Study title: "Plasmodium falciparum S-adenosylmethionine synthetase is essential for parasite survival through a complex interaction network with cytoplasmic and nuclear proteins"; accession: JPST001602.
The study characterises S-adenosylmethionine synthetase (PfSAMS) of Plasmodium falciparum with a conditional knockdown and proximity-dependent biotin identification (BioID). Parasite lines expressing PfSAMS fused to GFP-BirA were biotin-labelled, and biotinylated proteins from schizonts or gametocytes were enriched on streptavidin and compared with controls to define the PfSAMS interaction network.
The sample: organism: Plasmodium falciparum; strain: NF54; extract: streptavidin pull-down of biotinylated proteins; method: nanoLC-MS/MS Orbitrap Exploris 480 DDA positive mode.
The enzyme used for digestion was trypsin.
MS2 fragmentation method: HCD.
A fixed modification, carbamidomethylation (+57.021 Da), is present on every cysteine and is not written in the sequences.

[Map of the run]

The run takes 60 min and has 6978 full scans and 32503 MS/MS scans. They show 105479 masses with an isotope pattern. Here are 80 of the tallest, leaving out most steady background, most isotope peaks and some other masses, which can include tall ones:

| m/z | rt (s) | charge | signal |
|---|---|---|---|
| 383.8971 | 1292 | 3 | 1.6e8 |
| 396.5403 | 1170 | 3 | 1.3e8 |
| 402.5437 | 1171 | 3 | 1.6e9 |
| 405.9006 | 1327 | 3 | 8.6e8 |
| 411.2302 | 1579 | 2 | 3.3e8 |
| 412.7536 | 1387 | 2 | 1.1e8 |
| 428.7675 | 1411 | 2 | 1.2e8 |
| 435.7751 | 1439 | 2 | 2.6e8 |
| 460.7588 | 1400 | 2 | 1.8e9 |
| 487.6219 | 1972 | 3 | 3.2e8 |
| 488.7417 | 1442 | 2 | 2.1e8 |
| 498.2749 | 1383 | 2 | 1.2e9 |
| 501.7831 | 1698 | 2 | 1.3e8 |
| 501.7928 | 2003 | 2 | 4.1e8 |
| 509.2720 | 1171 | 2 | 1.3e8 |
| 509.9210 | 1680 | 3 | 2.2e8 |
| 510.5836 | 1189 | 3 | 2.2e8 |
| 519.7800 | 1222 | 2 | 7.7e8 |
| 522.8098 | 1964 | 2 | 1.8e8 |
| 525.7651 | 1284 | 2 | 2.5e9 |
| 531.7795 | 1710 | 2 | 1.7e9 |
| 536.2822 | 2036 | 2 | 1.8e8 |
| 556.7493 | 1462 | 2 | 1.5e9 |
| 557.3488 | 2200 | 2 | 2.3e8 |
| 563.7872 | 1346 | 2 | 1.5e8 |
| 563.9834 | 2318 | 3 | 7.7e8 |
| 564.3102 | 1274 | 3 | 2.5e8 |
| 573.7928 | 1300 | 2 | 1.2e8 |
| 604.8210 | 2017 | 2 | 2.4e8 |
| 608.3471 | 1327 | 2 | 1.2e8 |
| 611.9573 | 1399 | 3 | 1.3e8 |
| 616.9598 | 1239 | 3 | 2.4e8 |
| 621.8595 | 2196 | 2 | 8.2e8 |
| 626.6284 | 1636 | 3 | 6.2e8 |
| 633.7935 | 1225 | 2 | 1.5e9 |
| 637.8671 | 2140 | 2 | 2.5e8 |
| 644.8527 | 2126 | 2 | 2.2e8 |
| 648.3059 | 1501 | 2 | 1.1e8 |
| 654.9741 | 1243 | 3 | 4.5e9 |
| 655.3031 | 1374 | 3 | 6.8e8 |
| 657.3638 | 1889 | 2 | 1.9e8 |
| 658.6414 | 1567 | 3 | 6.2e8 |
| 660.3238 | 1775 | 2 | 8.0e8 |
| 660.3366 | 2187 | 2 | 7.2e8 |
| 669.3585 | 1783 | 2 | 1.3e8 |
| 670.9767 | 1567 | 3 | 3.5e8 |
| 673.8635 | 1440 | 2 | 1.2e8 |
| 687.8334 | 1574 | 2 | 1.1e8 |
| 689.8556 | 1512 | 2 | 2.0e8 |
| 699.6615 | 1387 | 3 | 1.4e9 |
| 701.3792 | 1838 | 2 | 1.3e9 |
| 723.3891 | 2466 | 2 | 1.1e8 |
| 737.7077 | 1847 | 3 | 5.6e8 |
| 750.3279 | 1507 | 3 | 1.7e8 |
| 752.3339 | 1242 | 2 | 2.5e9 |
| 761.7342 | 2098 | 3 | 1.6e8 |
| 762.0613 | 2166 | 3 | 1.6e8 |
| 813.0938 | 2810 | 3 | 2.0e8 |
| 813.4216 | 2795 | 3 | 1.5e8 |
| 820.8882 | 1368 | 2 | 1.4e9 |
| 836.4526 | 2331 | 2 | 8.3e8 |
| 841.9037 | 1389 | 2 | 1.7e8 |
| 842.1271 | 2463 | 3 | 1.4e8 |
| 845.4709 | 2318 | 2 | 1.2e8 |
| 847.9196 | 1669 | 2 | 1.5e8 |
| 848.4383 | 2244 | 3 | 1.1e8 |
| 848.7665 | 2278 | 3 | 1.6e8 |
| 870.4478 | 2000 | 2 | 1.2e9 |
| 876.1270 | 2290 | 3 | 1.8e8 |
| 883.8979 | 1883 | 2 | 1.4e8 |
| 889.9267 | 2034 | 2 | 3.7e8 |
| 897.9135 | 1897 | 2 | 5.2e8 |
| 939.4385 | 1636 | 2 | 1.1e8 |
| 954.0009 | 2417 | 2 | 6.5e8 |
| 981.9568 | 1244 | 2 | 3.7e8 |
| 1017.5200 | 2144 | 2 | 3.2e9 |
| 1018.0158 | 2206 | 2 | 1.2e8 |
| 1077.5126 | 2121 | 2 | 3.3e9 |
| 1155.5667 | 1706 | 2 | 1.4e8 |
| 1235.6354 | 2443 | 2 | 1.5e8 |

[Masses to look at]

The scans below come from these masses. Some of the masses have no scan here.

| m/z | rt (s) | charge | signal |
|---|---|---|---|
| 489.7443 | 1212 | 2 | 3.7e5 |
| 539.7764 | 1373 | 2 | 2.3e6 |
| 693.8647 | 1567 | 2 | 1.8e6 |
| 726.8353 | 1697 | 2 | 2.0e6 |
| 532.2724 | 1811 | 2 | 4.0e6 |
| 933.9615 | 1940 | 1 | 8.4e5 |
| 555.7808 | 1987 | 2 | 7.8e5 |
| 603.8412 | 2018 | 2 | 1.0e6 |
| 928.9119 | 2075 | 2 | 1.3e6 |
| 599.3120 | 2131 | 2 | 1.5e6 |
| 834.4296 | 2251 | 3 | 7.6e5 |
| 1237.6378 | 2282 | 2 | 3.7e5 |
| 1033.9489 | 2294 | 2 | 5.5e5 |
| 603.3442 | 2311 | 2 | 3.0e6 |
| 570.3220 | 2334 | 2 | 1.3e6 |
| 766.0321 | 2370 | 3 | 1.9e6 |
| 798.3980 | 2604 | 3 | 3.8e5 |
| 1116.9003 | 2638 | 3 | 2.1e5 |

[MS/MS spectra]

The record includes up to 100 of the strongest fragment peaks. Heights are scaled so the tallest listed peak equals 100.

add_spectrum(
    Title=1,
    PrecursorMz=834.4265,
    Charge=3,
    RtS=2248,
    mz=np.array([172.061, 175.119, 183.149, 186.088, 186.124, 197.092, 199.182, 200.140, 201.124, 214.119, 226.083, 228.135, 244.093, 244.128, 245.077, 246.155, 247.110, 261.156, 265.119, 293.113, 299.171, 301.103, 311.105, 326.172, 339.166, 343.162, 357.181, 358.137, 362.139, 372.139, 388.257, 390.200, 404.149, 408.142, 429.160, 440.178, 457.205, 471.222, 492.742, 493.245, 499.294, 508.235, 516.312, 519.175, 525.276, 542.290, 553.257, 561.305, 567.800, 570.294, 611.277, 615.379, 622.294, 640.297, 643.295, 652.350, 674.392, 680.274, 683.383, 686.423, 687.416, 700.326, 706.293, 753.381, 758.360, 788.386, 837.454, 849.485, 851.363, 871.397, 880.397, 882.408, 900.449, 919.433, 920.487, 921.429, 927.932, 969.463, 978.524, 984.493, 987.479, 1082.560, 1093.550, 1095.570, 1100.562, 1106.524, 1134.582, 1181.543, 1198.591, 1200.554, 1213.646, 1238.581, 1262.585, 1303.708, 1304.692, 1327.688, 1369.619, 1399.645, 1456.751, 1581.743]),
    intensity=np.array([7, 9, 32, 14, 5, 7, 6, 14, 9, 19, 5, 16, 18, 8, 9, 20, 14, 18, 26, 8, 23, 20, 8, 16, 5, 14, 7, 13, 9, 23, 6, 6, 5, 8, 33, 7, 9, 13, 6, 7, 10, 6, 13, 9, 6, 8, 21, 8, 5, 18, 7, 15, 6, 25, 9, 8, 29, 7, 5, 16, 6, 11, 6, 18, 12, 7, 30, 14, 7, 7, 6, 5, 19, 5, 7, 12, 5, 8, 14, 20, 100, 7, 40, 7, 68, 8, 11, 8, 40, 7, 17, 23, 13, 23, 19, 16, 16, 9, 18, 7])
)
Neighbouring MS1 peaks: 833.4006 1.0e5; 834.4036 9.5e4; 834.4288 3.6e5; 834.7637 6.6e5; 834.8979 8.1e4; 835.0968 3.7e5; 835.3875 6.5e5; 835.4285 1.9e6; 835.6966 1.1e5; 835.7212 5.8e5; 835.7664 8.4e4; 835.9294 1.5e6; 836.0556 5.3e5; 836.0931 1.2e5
Fragment ions: 388.26 (y3), 516.31 (y4), 615.38 (y5), 686.42 (y6), 849.49 (y7), 978.52 (y8), 1093.55 (y9), 1303.71 (y11), 652.35 (y11^2), 186.12 (b2), 561.31 (b5), 674.39 (b6), 837.45 (b7), 984.49 (b8), 492.74 (b8^2), 542.29 (b9^2), 1198.59 (b10), 499.29 (y4-NH3), 920.49 (b8-CH4SO), 1134.58 (b10-CH4SO), 1181.54 (b10-NH3), 753.38 (b13-H2O^2), 299.17 (internal AVQ), 326.17 (internal DPI), 362.14 (internal M(ox)VD), 408.14 (internal DEY), 493.25 (b8^2 iso1)
Rank 1: KGFEVIYM(ox)VDPIDEYAVQQLK
Conf.: high, 99%
Another precursor seems to contribute: VNENLISFLSYENK, 2+, precursor 835.43. Ions: 214.12 (b2), 261.16 (y2), 343.16 (b3), 390.20 (y3), 457.21 (b4), 570.29 (b5), 640.30 (y5), 900.45 (y7), 987.48 (y8), 1100.56 (y9), 1213.65 (y10), 1327.69 (y11)

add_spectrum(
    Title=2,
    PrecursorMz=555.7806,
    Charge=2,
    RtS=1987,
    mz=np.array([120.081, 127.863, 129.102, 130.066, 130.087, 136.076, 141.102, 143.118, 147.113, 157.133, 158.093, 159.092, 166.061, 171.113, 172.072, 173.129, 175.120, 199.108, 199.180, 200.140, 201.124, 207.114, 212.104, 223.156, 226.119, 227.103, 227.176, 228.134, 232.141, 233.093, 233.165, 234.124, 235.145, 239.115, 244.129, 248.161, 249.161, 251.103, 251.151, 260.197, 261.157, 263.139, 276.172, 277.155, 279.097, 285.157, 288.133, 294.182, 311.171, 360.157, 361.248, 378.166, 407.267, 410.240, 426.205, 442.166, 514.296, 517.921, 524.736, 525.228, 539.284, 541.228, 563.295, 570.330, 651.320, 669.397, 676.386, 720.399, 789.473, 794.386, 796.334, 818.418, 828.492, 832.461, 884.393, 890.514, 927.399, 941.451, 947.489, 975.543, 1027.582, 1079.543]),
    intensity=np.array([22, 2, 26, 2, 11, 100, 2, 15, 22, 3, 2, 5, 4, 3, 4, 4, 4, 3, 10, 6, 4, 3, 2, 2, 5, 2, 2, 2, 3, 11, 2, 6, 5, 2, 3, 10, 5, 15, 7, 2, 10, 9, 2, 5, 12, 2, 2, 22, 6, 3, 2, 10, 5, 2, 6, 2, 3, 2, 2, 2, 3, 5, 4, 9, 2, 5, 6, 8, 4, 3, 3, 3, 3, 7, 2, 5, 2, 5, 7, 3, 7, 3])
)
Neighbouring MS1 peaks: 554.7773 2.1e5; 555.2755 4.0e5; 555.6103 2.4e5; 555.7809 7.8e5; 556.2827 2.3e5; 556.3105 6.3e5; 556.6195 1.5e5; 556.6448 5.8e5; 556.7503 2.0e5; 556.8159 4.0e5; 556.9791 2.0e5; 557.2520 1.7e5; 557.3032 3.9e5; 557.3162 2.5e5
Fragment ions: 147.11 (y1), 294.18 (y2), 407.27 (y3), 570.33 (y4), 669.40 (y5), 832.46 (y6), 947.49 (y7), 279.10 (b2), 442.17 (b3), 541.23 (b4), 129.10 (y1-H2O), 130.09 (y1-NH3), 276.17 (y2-H2O), 277.16 (y2-NH3), 251.10 (a2), 235.15 (internal YV-CO), 263.14 (internal YV), 378.17 (internal DYV), 426.21 (internal YVY), 539.28 (internal YVYI), 120.08 (Imm-F), 136.08 (Imm-Y)
Rank 1: YDYVYIFK
Conf.: high, 99%
Another precursor seems to contribute: GGIGNIQHTLISDITK, 3+, precursor 556.31. Ions: 228.13 (b3), 248.16 (y2), 285.16 (b4), 361.25 (y3), 676.39 (y6), 789.47 (y7), 1027.58 (y9)

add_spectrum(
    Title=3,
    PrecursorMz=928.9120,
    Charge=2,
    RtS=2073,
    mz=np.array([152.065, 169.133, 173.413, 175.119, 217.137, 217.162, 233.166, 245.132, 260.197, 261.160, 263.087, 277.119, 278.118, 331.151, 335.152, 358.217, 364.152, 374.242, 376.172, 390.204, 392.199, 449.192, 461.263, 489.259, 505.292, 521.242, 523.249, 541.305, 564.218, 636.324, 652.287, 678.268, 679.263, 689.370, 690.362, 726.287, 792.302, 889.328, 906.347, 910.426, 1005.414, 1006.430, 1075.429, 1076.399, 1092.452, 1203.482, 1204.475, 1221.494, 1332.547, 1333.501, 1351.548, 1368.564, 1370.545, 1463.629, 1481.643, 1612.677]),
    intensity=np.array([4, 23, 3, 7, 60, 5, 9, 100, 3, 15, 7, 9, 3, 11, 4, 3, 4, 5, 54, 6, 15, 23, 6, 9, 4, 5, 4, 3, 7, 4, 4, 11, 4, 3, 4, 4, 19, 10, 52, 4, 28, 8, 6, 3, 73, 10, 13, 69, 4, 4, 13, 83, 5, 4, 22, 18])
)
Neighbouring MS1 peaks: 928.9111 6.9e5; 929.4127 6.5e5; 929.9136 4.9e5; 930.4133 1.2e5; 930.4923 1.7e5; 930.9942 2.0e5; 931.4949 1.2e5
Fragment ions: 175.12 (y1), 335.15 (y2), 449.19 (y3), 564.22 (y4), 678.27 (y5), 792.30 (y6), 906.35 (y7), 1005.41 (y8), 1092.45 (y9), 1221.49 (y10), 1368.56 (y11), 1481.64 (y12), 1612.68 (y13), 245.13 (b2), 376.17 (b3), 489.26 (b4), 636.32 (b5), 889.33 (y7-NH3), 1075.43 (y9-NH3), 1203.48 (y10-H2O), 1204.48 (y10-NH3), 1351.55 (y11-NH3), 1463.63 (y12-H2O), 217.14 (a2), 461.26 (a4), 233.17 (internal LF-CO), 261.16 (internal LF), 263.09 (internal MM), 277.12 (internal FE), 364.15 (internal FES), 390.20 (internal LFE), 392.20 (internal MLF), 521.24 (internal MLFE)
Rank 1: LMMLFESVNNNDNCR
Conf.: high, 99%

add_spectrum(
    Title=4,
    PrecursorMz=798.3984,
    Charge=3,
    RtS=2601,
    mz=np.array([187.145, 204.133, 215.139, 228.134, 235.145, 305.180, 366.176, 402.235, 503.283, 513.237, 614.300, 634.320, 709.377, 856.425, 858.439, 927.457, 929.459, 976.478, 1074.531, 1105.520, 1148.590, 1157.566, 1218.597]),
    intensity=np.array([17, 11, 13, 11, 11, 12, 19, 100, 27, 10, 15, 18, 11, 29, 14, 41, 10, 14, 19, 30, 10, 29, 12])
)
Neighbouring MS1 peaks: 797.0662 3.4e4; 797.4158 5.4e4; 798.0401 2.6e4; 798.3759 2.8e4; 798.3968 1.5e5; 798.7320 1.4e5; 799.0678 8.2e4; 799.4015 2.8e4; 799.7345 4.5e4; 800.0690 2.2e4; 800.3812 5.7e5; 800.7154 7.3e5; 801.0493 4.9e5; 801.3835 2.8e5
Fragment ions: 204.13 (y2), 305.18 (y3), 402.24 (y4), 503.28 (y5), 634.32 (y6), 976.48 (y9), 1105.52 (y10), 1218.60 (y11), 366.18 (b3), 513.24 (b4), 614.30 (b5), 856.43 (b7), 927.46 (b8), 1074.53 (b9), 709.38 (b6-H2O), 1157.57 (b10-H2O), 187.15 (internal TL-CO), 215.14 (internal TL)
Rank 1: DIHFTLEAFTIENDLMTPTGK
Conf.: high, 99%

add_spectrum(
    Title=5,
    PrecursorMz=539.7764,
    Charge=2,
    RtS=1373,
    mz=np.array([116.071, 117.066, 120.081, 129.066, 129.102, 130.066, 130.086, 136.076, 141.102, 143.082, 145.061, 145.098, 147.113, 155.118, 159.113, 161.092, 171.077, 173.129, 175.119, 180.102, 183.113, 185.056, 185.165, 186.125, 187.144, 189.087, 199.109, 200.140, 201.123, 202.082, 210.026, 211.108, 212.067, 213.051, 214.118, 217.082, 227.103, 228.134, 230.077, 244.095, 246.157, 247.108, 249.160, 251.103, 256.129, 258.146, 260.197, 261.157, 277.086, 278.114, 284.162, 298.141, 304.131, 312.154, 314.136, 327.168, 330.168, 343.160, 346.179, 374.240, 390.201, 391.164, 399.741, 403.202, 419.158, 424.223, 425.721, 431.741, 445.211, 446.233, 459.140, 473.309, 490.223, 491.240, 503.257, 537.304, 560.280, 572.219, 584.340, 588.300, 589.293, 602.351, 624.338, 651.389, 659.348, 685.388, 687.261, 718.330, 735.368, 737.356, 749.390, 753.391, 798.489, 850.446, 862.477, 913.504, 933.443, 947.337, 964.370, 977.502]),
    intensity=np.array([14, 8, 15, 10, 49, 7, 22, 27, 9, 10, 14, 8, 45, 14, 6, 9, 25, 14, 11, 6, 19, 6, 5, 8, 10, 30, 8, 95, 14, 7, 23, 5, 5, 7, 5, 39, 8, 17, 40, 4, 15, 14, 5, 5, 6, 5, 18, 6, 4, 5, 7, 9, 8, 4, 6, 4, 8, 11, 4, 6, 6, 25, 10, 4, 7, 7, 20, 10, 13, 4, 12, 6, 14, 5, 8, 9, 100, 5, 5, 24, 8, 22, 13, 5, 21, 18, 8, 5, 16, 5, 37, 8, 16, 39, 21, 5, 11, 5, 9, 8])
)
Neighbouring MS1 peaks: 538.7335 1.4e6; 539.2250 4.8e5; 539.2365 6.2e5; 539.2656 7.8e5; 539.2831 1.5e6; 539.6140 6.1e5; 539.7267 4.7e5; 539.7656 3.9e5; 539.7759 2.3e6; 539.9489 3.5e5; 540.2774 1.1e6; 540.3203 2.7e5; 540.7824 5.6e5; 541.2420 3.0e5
Fragment ions: 147.11 (y1), 260.20 (y2), 473.31 (y4), 602.35 (y5), 749.39 (y6), 862.48 (y7), 431.74 (y7^2), 977.50 (y8), 217.08 (b2), 330.17 (b3), 129.10 (y1-H2O), 130.09 (y1-NH3), 584.34 (y5-H2O), 685.39 (y6-CH4SO), 399.74 (y7-CH4SO^2), 913.50 (y8-CH4SO), 312.15 (b3-H2O), 189.09 (a2)
Rank 1: TDLM(ox)ENVIK
Conf.: high, 99%

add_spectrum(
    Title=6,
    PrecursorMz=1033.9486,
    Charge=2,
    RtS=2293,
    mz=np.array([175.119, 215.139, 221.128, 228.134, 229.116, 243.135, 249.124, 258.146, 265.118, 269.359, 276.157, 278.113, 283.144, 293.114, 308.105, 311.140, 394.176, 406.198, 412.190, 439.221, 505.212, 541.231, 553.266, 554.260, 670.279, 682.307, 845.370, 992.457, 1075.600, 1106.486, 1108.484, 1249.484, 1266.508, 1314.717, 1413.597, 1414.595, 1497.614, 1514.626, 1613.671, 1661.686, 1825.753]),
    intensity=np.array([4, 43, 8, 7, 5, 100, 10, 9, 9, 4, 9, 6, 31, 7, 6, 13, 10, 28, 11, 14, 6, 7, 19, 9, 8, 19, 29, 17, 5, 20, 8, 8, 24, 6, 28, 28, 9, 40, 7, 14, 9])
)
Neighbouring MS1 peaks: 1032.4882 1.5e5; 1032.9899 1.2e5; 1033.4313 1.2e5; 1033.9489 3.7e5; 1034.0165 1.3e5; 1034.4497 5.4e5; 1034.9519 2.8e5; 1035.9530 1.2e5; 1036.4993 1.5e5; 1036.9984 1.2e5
Fragment ions: 276.16 (y2), 439.22 (y3), 682.31 (y5), 845.37 (y6), 1106.49 (y8), 1266.51 (y9), 1413.60 (y10), 1661.69 (y12), 243.14 (b2), 406.20 (b3), 553.27 (b4), 1514.63 (b11), 258.15 (y2-H2O), 1249.48 (y9-NH3), 1497.61 (b11-NH3), 215.14 (a2), 221.13 (internal FT-CO), 249.12 (internal FT), 265.12 (internal EY-CO), 278.11 (internal NY), 283.14 (internal YF-CO), 293.11 (internal EY), 308.11 (internal FC), 311.14 (internal YF), 394.18 (internal YFT-H2O), 412.19 (internal YFT), 541.23 (internal EYFT), 1414.60 (y10 iso1)
Rank 1: LEYFTFCNFYENYEK
Conf.: high, 99%

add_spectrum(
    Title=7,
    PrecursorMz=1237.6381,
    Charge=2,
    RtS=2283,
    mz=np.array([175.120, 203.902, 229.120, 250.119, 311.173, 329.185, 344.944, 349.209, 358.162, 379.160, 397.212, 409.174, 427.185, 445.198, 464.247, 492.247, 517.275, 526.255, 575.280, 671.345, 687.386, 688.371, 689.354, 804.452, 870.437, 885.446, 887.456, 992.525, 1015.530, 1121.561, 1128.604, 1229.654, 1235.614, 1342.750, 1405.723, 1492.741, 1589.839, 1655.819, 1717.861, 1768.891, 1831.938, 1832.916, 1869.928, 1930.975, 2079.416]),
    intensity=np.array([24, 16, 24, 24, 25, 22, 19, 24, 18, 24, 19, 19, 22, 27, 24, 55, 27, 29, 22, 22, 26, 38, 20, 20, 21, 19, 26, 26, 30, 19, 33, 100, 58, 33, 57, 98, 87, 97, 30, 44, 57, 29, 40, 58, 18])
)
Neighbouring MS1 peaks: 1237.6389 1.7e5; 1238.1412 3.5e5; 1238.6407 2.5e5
Fragment ions: 349.21 (y3), 804.45 (y7), 992.53 (y9), 1121.56 (y10), 1235.61 (y11), 1405.72 (y13), 1492.74 (y14), 1655.82 (y15), 1768.89 (y16), 1869.93 (y17), 329.19 (b3), 492.25 (b4), 311.17 (b3-H2O), 688.37 (b6-H2O), 689.35 (b6-NH3), 379.16 (internal TNY)
Rank 1: ITNYLTLYSGINESTLENVTTK
Conf.: high, 99%

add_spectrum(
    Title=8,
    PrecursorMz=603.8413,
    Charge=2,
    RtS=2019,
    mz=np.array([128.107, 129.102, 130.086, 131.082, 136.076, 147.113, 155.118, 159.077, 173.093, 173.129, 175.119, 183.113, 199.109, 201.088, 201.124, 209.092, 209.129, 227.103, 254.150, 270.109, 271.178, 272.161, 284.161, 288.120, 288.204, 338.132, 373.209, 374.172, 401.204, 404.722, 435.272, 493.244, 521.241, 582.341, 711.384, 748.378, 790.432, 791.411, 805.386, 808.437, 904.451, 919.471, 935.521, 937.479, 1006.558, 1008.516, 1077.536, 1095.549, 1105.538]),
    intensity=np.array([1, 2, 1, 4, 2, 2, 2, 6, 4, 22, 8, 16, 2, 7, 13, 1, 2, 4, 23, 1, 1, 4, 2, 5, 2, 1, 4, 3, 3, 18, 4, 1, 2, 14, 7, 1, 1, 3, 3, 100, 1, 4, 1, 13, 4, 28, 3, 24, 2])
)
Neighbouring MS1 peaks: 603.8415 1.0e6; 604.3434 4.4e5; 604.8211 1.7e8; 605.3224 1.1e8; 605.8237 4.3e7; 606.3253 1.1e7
Fragment ions: 147.11 (y1), 935.52 (y8), 1006.56 (y9), 201.12 (b2), 272.16 (b3), 129.10 (y1-H2O), 130.09 (y1-NH3), 183.11 (b2-H2O), 254.15 (b3-H2O), 173.13 (a2), 270.11 (internal ASE-H2O), 288.12 (internal ASE)
Rank 1: TVASEFVNVLK
Conf.: fairly high, 90%
Another precursor seems to contribute: LSAEPEFFIR, 2+, precursor 604.82. Ions: 175.12 (y1), 288.20 (y2), 401.20 (b4), 435.27 (y3), 582.34 (y4), 711.38 (y5), 808.44 (y6), 937.48 (y7), 1008.52 (y8), 1095.55 (y9)

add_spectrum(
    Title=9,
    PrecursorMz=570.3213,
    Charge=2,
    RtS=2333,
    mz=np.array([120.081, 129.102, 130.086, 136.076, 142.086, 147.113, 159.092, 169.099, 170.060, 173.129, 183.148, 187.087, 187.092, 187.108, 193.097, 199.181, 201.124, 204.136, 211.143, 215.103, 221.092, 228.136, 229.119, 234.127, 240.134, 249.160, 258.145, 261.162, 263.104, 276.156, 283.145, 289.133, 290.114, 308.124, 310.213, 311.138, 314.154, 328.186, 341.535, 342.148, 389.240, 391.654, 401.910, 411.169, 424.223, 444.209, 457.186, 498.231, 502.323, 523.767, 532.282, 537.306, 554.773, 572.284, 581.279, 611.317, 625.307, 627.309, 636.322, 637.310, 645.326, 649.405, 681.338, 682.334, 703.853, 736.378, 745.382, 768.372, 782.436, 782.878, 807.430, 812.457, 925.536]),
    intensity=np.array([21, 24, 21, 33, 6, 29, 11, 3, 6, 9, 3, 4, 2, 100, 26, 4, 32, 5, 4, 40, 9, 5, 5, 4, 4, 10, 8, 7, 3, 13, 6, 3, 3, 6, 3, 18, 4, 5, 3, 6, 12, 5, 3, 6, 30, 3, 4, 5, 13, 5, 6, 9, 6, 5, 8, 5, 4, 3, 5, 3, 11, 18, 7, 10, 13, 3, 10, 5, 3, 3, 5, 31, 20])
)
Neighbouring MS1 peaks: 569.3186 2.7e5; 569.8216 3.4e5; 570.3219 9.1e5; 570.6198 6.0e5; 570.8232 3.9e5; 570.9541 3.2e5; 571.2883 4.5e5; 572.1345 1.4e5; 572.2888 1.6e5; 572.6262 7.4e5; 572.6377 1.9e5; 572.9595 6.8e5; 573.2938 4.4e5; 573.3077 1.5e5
Fragment ions: 147.11 (y1), 276.16 (y2), 389.24 (y3), 502.32 (y4), 812.46 (y6), 925.54 (y7), 215.10 (b2), 328.19 (b3), 129.10 (y1-H2O), 130.09 (y1-NH3), 258.15 (y2-H2O), 187.11 (a2), 261.16 (internal FL), 283.15 (internal YF-CO), 311.14 (internal YF), 424.22 (internal IYF), 537.31 (internal IYFL), 120.08 (Imm-F), 136.08 (Imm-Y)
Rank 1: DVIYFLIEK
Conf.: high, 99%

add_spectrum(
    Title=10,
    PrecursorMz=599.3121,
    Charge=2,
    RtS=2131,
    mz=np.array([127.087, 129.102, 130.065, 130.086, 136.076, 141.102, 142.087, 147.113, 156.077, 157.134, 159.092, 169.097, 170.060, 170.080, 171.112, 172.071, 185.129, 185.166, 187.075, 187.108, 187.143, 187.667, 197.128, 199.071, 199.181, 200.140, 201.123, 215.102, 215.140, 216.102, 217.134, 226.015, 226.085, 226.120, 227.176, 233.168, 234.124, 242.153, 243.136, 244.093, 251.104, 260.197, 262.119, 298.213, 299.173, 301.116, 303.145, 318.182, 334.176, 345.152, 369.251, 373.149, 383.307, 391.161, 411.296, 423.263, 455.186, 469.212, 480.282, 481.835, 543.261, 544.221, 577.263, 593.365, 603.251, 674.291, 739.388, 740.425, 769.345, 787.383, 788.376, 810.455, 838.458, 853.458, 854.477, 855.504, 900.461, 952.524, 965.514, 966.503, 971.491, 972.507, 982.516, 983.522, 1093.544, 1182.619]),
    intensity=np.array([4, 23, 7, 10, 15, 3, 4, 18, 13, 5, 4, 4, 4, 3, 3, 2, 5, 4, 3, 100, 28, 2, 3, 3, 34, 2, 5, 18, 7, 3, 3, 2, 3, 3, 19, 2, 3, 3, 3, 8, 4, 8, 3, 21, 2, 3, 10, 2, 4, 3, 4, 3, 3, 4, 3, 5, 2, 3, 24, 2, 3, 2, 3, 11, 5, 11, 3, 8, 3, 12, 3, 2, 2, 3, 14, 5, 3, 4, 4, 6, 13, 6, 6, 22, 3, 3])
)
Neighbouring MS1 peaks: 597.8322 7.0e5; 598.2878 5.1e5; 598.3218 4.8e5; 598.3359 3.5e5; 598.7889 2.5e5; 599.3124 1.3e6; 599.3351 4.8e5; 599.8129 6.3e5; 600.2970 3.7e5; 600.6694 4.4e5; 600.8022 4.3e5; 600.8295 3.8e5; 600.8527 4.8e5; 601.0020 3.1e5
Fragment ions: 147.11 (y1), 260.20 (y2), 423.26 (y3), 480.28 (y4), 593.37 (y5), 740.43 (y6), 854.48 (y7), 983.52 (y8), 215.10 (b2), 129.10 (y1-H2O), 130.09 (y1-NH3), 965.51 (y8-H2O), 966.50 (y8-NH3), 187.11 (a2), 318.18 (internal FIG), 334.18 (internal IGY), 373.15 (internal ENF-H2O), 391.16 (internal ENF), 136.08 (Imm-Y)
Rank 1: DVENFIGYLK
Conf.: high, 99%

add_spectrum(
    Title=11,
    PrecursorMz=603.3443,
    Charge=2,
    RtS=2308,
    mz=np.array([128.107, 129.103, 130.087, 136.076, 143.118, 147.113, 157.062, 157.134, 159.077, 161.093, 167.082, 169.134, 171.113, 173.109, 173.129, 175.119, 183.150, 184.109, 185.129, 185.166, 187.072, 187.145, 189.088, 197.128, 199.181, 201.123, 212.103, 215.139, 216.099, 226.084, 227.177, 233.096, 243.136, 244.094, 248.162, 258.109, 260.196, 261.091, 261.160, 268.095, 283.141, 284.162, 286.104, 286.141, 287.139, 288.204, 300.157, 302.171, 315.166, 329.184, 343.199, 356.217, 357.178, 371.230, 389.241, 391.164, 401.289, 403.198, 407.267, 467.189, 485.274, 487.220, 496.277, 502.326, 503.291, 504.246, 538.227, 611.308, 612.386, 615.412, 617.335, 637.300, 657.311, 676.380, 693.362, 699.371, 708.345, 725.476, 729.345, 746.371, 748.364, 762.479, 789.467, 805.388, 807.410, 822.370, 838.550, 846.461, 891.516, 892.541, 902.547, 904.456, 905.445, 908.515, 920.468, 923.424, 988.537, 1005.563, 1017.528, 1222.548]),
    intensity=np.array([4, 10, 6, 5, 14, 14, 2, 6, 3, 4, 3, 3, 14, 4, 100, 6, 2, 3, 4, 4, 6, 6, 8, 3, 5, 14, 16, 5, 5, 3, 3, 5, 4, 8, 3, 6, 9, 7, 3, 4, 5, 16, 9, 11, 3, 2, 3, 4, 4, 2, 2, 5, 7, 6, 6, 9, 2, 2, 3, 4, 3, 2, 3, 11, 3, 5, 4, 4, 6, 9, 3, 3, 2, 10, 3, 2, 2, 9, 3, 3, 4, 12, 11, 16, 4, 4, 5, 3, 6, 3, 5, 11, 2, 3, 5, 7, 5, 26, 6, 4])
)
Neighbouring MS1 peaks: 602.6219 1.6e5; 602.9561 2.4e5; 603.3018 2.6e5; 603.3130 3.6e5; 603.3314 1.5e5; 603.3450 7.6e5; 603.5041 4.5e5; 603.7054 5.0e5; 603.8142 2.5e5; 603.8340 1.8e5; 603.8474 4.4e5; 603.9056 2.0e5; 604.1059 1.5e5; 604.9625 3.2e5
Fragment ions: 147.11 (y1), 260.20 (y2), 389.24 (y3), 502.33 (y4), 615.41 (y5), 762.48 (y6), 891.52 (y7), 1005.56 (y8), 503.29 (y8^2), 201.12 (b2), 315.17 (b3), 129.10 (y1-H2O), 130.09 (y1-NH3), 371.23 (y3-H2O), 988.54 (y8-NH3), 173.13 (a2), 356.22 (internal LLE), 357.18 (internal INE), 391.16 (internal NEF), 504.25 (internal INEF)
Rank 1: SINEFLLELK
Conf.: high, 99%

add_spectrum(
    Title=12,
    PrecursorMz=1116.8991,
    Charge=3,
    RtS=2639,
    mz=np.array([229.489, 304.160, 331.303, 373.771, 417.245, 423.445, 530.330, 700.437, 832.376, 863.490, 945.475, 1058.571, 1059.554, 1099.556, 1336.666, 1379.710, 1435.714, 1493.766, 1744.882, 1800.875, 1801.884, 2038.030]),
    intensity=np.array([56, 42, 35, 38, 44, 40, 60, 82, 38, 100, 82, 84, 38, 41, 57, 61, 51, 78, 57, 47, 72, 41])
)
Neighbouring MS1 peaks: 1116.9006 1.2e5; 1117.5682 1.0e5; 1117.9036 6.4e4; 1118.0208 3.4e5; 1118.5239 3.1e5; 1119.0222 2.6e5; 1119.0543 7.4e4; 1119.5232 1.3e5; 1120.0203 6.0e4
Fragment ions: 304.16 (y2), 417.25 (y3), 530.33 (y4), 700.44 (y6), 863.49 (y7), 1379.71 (y12), 1493.77 (y13), 1800.88 (y16), 832.38 (b7), 945.48 (b8), 1058.57 (b9), 1336.67 (b11), 1435.71 (b12), 1801.88 (y16 iso1)
Rank 1: ITTYHSEIIYN(deam)VLGSYNDSNSLYGILLER
Conf.: fairly high, 85%

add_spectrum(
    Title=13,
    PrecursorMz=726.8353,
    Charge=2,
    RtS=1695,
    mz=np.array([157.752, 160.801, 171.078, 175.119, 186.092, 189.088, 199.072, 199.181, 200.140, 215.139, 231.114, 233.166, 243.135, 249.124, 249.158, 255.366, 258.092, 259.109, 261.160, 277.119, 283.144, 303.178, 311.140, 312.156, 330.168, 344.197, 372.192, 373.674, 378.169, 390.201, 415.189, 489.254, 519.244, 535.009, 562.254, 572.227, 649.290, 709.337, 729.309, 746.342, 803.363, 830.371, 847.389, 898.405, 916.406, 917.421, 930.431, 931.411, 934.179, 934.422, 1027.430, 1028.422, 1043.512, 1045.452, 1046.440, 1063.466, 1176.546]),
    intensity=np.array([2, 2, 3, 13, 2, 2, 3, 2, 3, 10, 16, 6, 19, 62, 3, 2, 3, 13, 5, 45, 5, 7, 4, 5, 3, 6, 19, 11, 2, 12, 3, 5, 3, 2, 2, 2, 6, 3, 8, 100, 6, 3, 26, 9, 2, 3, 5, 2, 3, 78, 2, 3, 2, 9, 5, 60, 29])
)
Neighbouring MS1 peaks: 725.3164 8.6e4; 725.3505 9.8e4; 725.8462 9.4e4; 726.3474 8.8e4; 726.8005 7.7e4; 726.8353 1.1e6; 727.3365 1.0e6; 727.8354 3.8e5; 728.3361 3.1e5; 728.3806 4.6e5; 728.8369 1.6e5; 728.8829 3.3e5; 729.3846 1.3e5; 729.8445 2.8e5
Fragment ions: 175.12 (y1), 303.18 (y2), 489.25 (y3), 649.29 (y4), 746.34 (y5), 373.67 (y5^2), 847.39 (y6), 934.42 (y7), 1063.47 (y8), 1176.55 (y9), 277.12 (b2), 390.20 (b3), 519.24 (b4), 729.31 (y5-NH3), 830.37 (y6-NH3), 415.19 (y6-H2O^2), 916.41 (y7-H2O), 1045.45 (y8-H2O), 1046.44 (y8-NH3), 259.11 (b2-H2O), 372.19 (b3-H2O), 249.12 (a2), 171.08 (internal ST-H2O), 189.09 (internal ST), 215.14 (internal LE-CO), 233.17 (internal FL-CO), 243.14 (internal LE), 258.09 (internal PC), 261.16 (internal FL), 312.16 (internal LES-H2O), 330.17 (internal LES), 572.23 (internal PCWQ)
Rank 1: EFLESTPCWQR
Conf.: high, 99%

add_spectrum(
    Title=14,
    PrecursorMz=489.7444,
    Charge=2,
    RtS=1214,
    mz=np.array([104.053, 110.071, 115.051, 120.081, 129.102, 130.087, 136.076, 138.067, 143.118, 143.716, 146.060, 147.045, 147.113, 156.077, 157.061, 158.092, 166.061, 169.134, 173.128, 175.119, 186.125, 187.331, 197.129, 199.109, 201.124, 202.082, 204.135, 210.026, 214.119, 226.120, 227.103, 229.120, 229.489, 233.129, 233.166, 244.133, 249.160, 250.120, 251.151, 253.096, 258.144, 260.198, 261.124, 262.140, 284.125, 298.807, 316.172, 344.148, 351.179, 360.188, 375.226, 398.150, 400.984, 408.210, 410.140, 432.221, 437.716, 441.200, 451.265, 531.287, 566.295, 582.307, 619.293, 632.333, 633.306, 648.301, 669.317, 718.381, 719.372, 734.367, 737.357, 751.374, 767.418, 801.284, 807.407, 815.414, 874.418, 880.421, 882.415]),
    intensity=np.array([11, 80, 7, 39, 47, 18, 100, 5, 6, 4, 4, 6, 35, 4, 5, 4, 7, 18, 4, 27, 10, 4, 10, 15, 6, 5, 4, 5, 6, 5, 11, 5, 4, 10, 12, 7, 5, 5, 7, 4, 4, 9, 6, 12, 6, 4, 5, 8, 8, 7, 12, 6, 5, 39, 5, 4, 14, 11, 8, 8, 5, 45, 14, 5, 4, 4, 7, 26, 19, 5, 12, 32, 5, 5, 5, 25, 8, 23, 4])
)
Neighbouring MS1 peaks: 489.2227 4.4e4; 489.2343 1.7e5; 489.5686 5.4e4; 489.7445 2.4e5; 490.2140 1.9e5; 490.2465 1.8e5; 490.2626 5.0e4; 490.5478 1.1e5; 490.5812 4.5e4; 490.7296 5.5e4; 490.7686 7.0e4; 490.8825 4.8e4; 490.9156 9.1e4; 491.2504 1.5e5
Fragment ions: 147.11 (y1), 262.14 (y2), 375.23 (y3), 619.29 (y5), 815.41 (y7), 408.21 (y7^2), 261.12 (b2), 360.19 (b3), 129.10 (y1-H2O), 130.09 (y1-NH3), 244.13 (y2-H2O), 233.13 (a2), 344.15 (internal VED), 441.20 (internal PVED), 136.08 (Imm-Y)
Rank 1: YPVEDIDK
Conf.: high, 99%

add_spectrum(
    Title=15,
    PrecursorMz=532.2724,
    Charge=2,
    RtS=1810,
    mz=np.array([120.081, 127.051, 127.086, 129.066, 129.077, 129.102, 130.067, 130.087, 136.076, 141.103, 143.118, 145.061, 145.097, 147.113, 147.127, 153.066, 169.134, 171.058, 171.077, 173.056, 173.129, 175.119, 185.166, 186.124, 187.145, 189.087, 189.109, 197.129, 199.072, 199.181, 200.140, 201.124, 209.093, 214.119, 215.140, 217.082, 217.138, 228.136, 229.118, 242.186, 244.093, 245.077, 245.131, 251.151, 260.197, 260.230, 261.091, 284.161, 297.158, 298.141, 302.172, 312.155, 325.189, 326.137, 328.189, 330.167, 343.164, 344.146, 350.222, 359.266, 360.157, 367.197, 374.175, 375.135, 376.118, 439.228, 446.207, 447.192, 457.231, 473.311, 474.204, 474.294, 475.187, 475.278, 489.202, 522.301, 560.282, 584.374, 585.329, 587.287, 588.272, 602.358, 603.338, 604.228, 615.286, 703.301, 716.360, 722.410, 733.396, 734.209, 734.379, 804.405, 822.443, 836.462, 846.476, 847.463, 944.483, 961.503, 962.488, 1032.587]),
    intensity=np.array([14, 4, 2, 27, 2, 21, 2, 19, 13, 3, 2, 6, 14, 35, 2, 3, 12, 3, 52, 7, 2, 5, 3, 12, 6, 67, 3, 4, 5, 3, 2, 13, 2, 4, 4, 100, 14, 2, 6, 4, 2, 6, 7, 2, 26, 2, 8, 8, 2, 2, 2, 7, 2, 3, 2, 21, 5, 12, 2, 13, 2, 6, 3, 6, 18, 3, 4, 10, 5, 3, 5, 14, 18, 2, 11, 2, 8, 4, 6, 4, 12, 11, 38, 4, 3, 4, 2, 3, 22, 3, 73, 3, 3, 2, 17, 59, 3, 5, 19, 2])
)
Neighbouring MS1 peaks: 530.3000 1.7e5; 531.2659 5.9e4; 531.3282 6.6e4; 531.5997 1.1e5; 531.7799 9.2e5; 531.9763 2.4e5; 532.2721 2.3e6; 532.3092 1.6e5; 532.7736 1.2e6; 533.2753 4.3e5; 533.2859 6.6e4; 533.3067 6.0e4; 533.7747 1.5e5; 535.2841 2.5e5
Relative to scan 5, this peptide measures about 15.01 Da lighter. Recurring here: scan 5's b2, b3, y1 and y2. Shifted by that mass: scan 5's y6 to 734.38, y7 to 847.46, y8 to 962.49.
Fragment ions: 147.11 (y1), 260.20 (y2), 359.27 (y3), 474.29 (y4), 603.34 (y5), 302.17 (y5^2), 734.38 (y6), 847.46 (y7), 962.49 (y8), 217.08 (b2), 330.17 (b3), 129.10 (y1-H2O), 130.09 (y1-NH3), 242.19 (y2-H2O), 585.33 (y5-H2O), 716.36 (y6-H2O), 944.48 (y8-H2O), 199.07 (b2-H2O), 312.16 (b3-H2O), 189.09 (a2), 201.12 (internal DL-CO), 217.14 (internal LM-CO), 229.12 (internal DL), 245.08 (internal EN(deam)), 245.13 (internal LM), 261.09 (internal ME), 326.14 (internal EN(deam)V-H2O), 328.19 (internal N(deam)VI), 344.15 (internal EN(deam)V), 374.18 (internal LME), 376.12 (internal MEN(deam)), 457.23 (internal EN(deam)VI), 475.19 (internal MEN(deam)V), 489.20 (internal DLME)
Rank 1: TDLMEN(deam)VIK
Conf.: high, 99%

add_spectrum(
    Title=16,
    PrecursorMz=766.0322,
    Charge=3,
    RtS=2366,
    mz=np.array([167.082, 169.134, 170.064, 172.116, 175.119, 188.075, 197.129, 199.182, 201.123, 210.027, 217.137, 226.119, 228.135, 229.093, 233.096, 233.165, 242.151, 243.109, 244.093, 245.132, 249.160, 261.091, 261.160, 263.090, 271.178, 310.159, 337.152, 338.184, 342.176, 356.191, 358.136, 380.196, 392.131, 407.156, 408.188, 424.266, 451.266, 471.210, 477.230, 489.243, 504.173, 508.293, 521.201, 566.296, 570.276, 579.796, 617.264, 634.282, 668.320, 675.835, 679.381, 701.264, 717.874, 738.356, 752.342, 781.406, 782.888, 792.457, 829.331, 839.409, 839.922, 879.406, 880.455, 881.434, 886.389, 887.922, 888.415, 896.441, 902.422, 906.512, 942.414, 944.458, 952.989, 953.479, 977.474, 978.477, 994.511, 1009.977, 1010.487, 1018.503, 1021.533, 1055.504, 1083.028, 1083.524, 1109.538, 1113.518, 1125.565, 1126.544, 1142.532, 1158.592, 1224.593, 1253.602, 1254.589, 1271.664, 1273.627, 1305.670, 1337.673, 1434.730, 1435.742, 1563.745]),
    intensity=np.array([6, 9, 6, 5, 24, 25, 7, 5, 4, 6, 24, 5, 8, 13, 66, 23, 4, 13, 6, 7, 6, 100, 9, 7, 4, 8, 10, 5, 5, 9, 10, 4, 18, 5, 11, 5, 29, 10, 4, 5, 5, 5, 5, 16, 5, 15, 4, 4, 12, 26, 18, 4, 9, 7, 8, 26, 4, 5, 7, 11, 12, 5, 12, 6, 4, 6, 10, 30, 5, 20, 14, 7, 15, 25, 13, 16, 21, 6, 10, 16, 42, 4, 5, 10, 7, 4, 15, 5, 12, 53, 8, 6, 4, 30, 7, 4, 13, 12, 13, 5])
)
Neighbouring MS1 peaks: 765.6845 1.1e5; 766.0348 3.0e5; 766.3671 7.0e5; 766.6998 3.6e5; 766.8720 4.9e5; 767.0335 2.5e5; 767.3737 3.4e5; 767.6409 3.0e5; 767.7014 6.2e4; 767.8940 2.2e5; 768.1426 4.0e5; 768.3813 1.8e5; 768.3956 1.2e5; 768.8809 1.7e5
Fragment ions: 175.12 (y1), 451.27 (y3), 566.30 (y4), 679.38 (y5), 792.46 (y6), 906.51 (y7), 1021.53 (y8), 1158.59 (y9), 579.80 (y9^2), 1271.66 (y10), 1434.73 (y11), 717.87 (y11^2), 839.41 (y13^2), 896.44 (y14^2), 952.99 (y15^2), 1018.50 (y16^2), 1083.03 (y17^2), 261.09 (b2), 392.13 (b3), 271.18 (y2-NH3), 887.92 (y14-NH3^2), 944.46 (y15-NH3^2), 1009.98 (y16-NH3^2), 233.10 (a2), 217.14 (internal ML-CO), 228.14 (internal LN), 229.09 (internal NN), 244.09 (internal NE), 245.13 (internal ML), 342.18 (internal LNN), 358.14 (internal NNE), 407.16 (internal NEY), 521.20 (internal NNEY), 1010.49 (y16-NH3^2 iso1), 1083.52 (y17^2 iso1), 1435.74 (y11 iso1)
Rank 1: MEMLNNEYLHDNILDYIR
Conf.: high, 99%

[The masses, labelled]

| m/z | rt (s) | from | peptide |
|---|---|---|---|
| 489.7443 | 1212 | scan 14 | YPVEDIDK |
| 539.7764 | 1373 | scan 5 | TDLM(ox)ENVIK |
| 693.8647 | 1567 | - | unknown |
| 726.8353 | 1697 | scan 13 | EFLESTPCWQR |
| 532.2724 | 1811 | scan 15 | TDLMEN(deam)VIK |
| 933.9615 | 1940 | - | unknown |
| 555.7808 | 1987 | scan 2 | YDYVYIFK |
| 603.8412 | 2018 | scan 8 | TVASEFVNVLK |
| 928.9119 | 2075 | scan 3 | LMMLFESVNNNDNCR |
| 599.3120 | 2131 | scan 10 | DVENFIGYLK |
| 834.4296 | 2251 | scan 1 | KGFEVIYM(ox)VDPIDEYAVQQLK |
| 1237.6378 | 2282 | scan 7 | ITNYLTLYSGINESTLENVTTK |
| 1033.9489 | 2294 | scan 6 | LEYFTFCNFYENYEK |
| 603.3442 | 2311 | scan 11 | SINEFLLELK |
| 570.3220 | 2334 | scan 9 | DVIYFLIEK |
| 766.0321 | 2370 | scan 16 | MEMLNNEYLHDNILDYIR |
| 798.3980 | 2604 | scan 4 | DIHFTLEAFTIENDLMTPTGK |
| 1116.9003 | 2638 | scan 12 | ITTYHSEIIYN(deam)VLGSYNDSNSLYGILLER |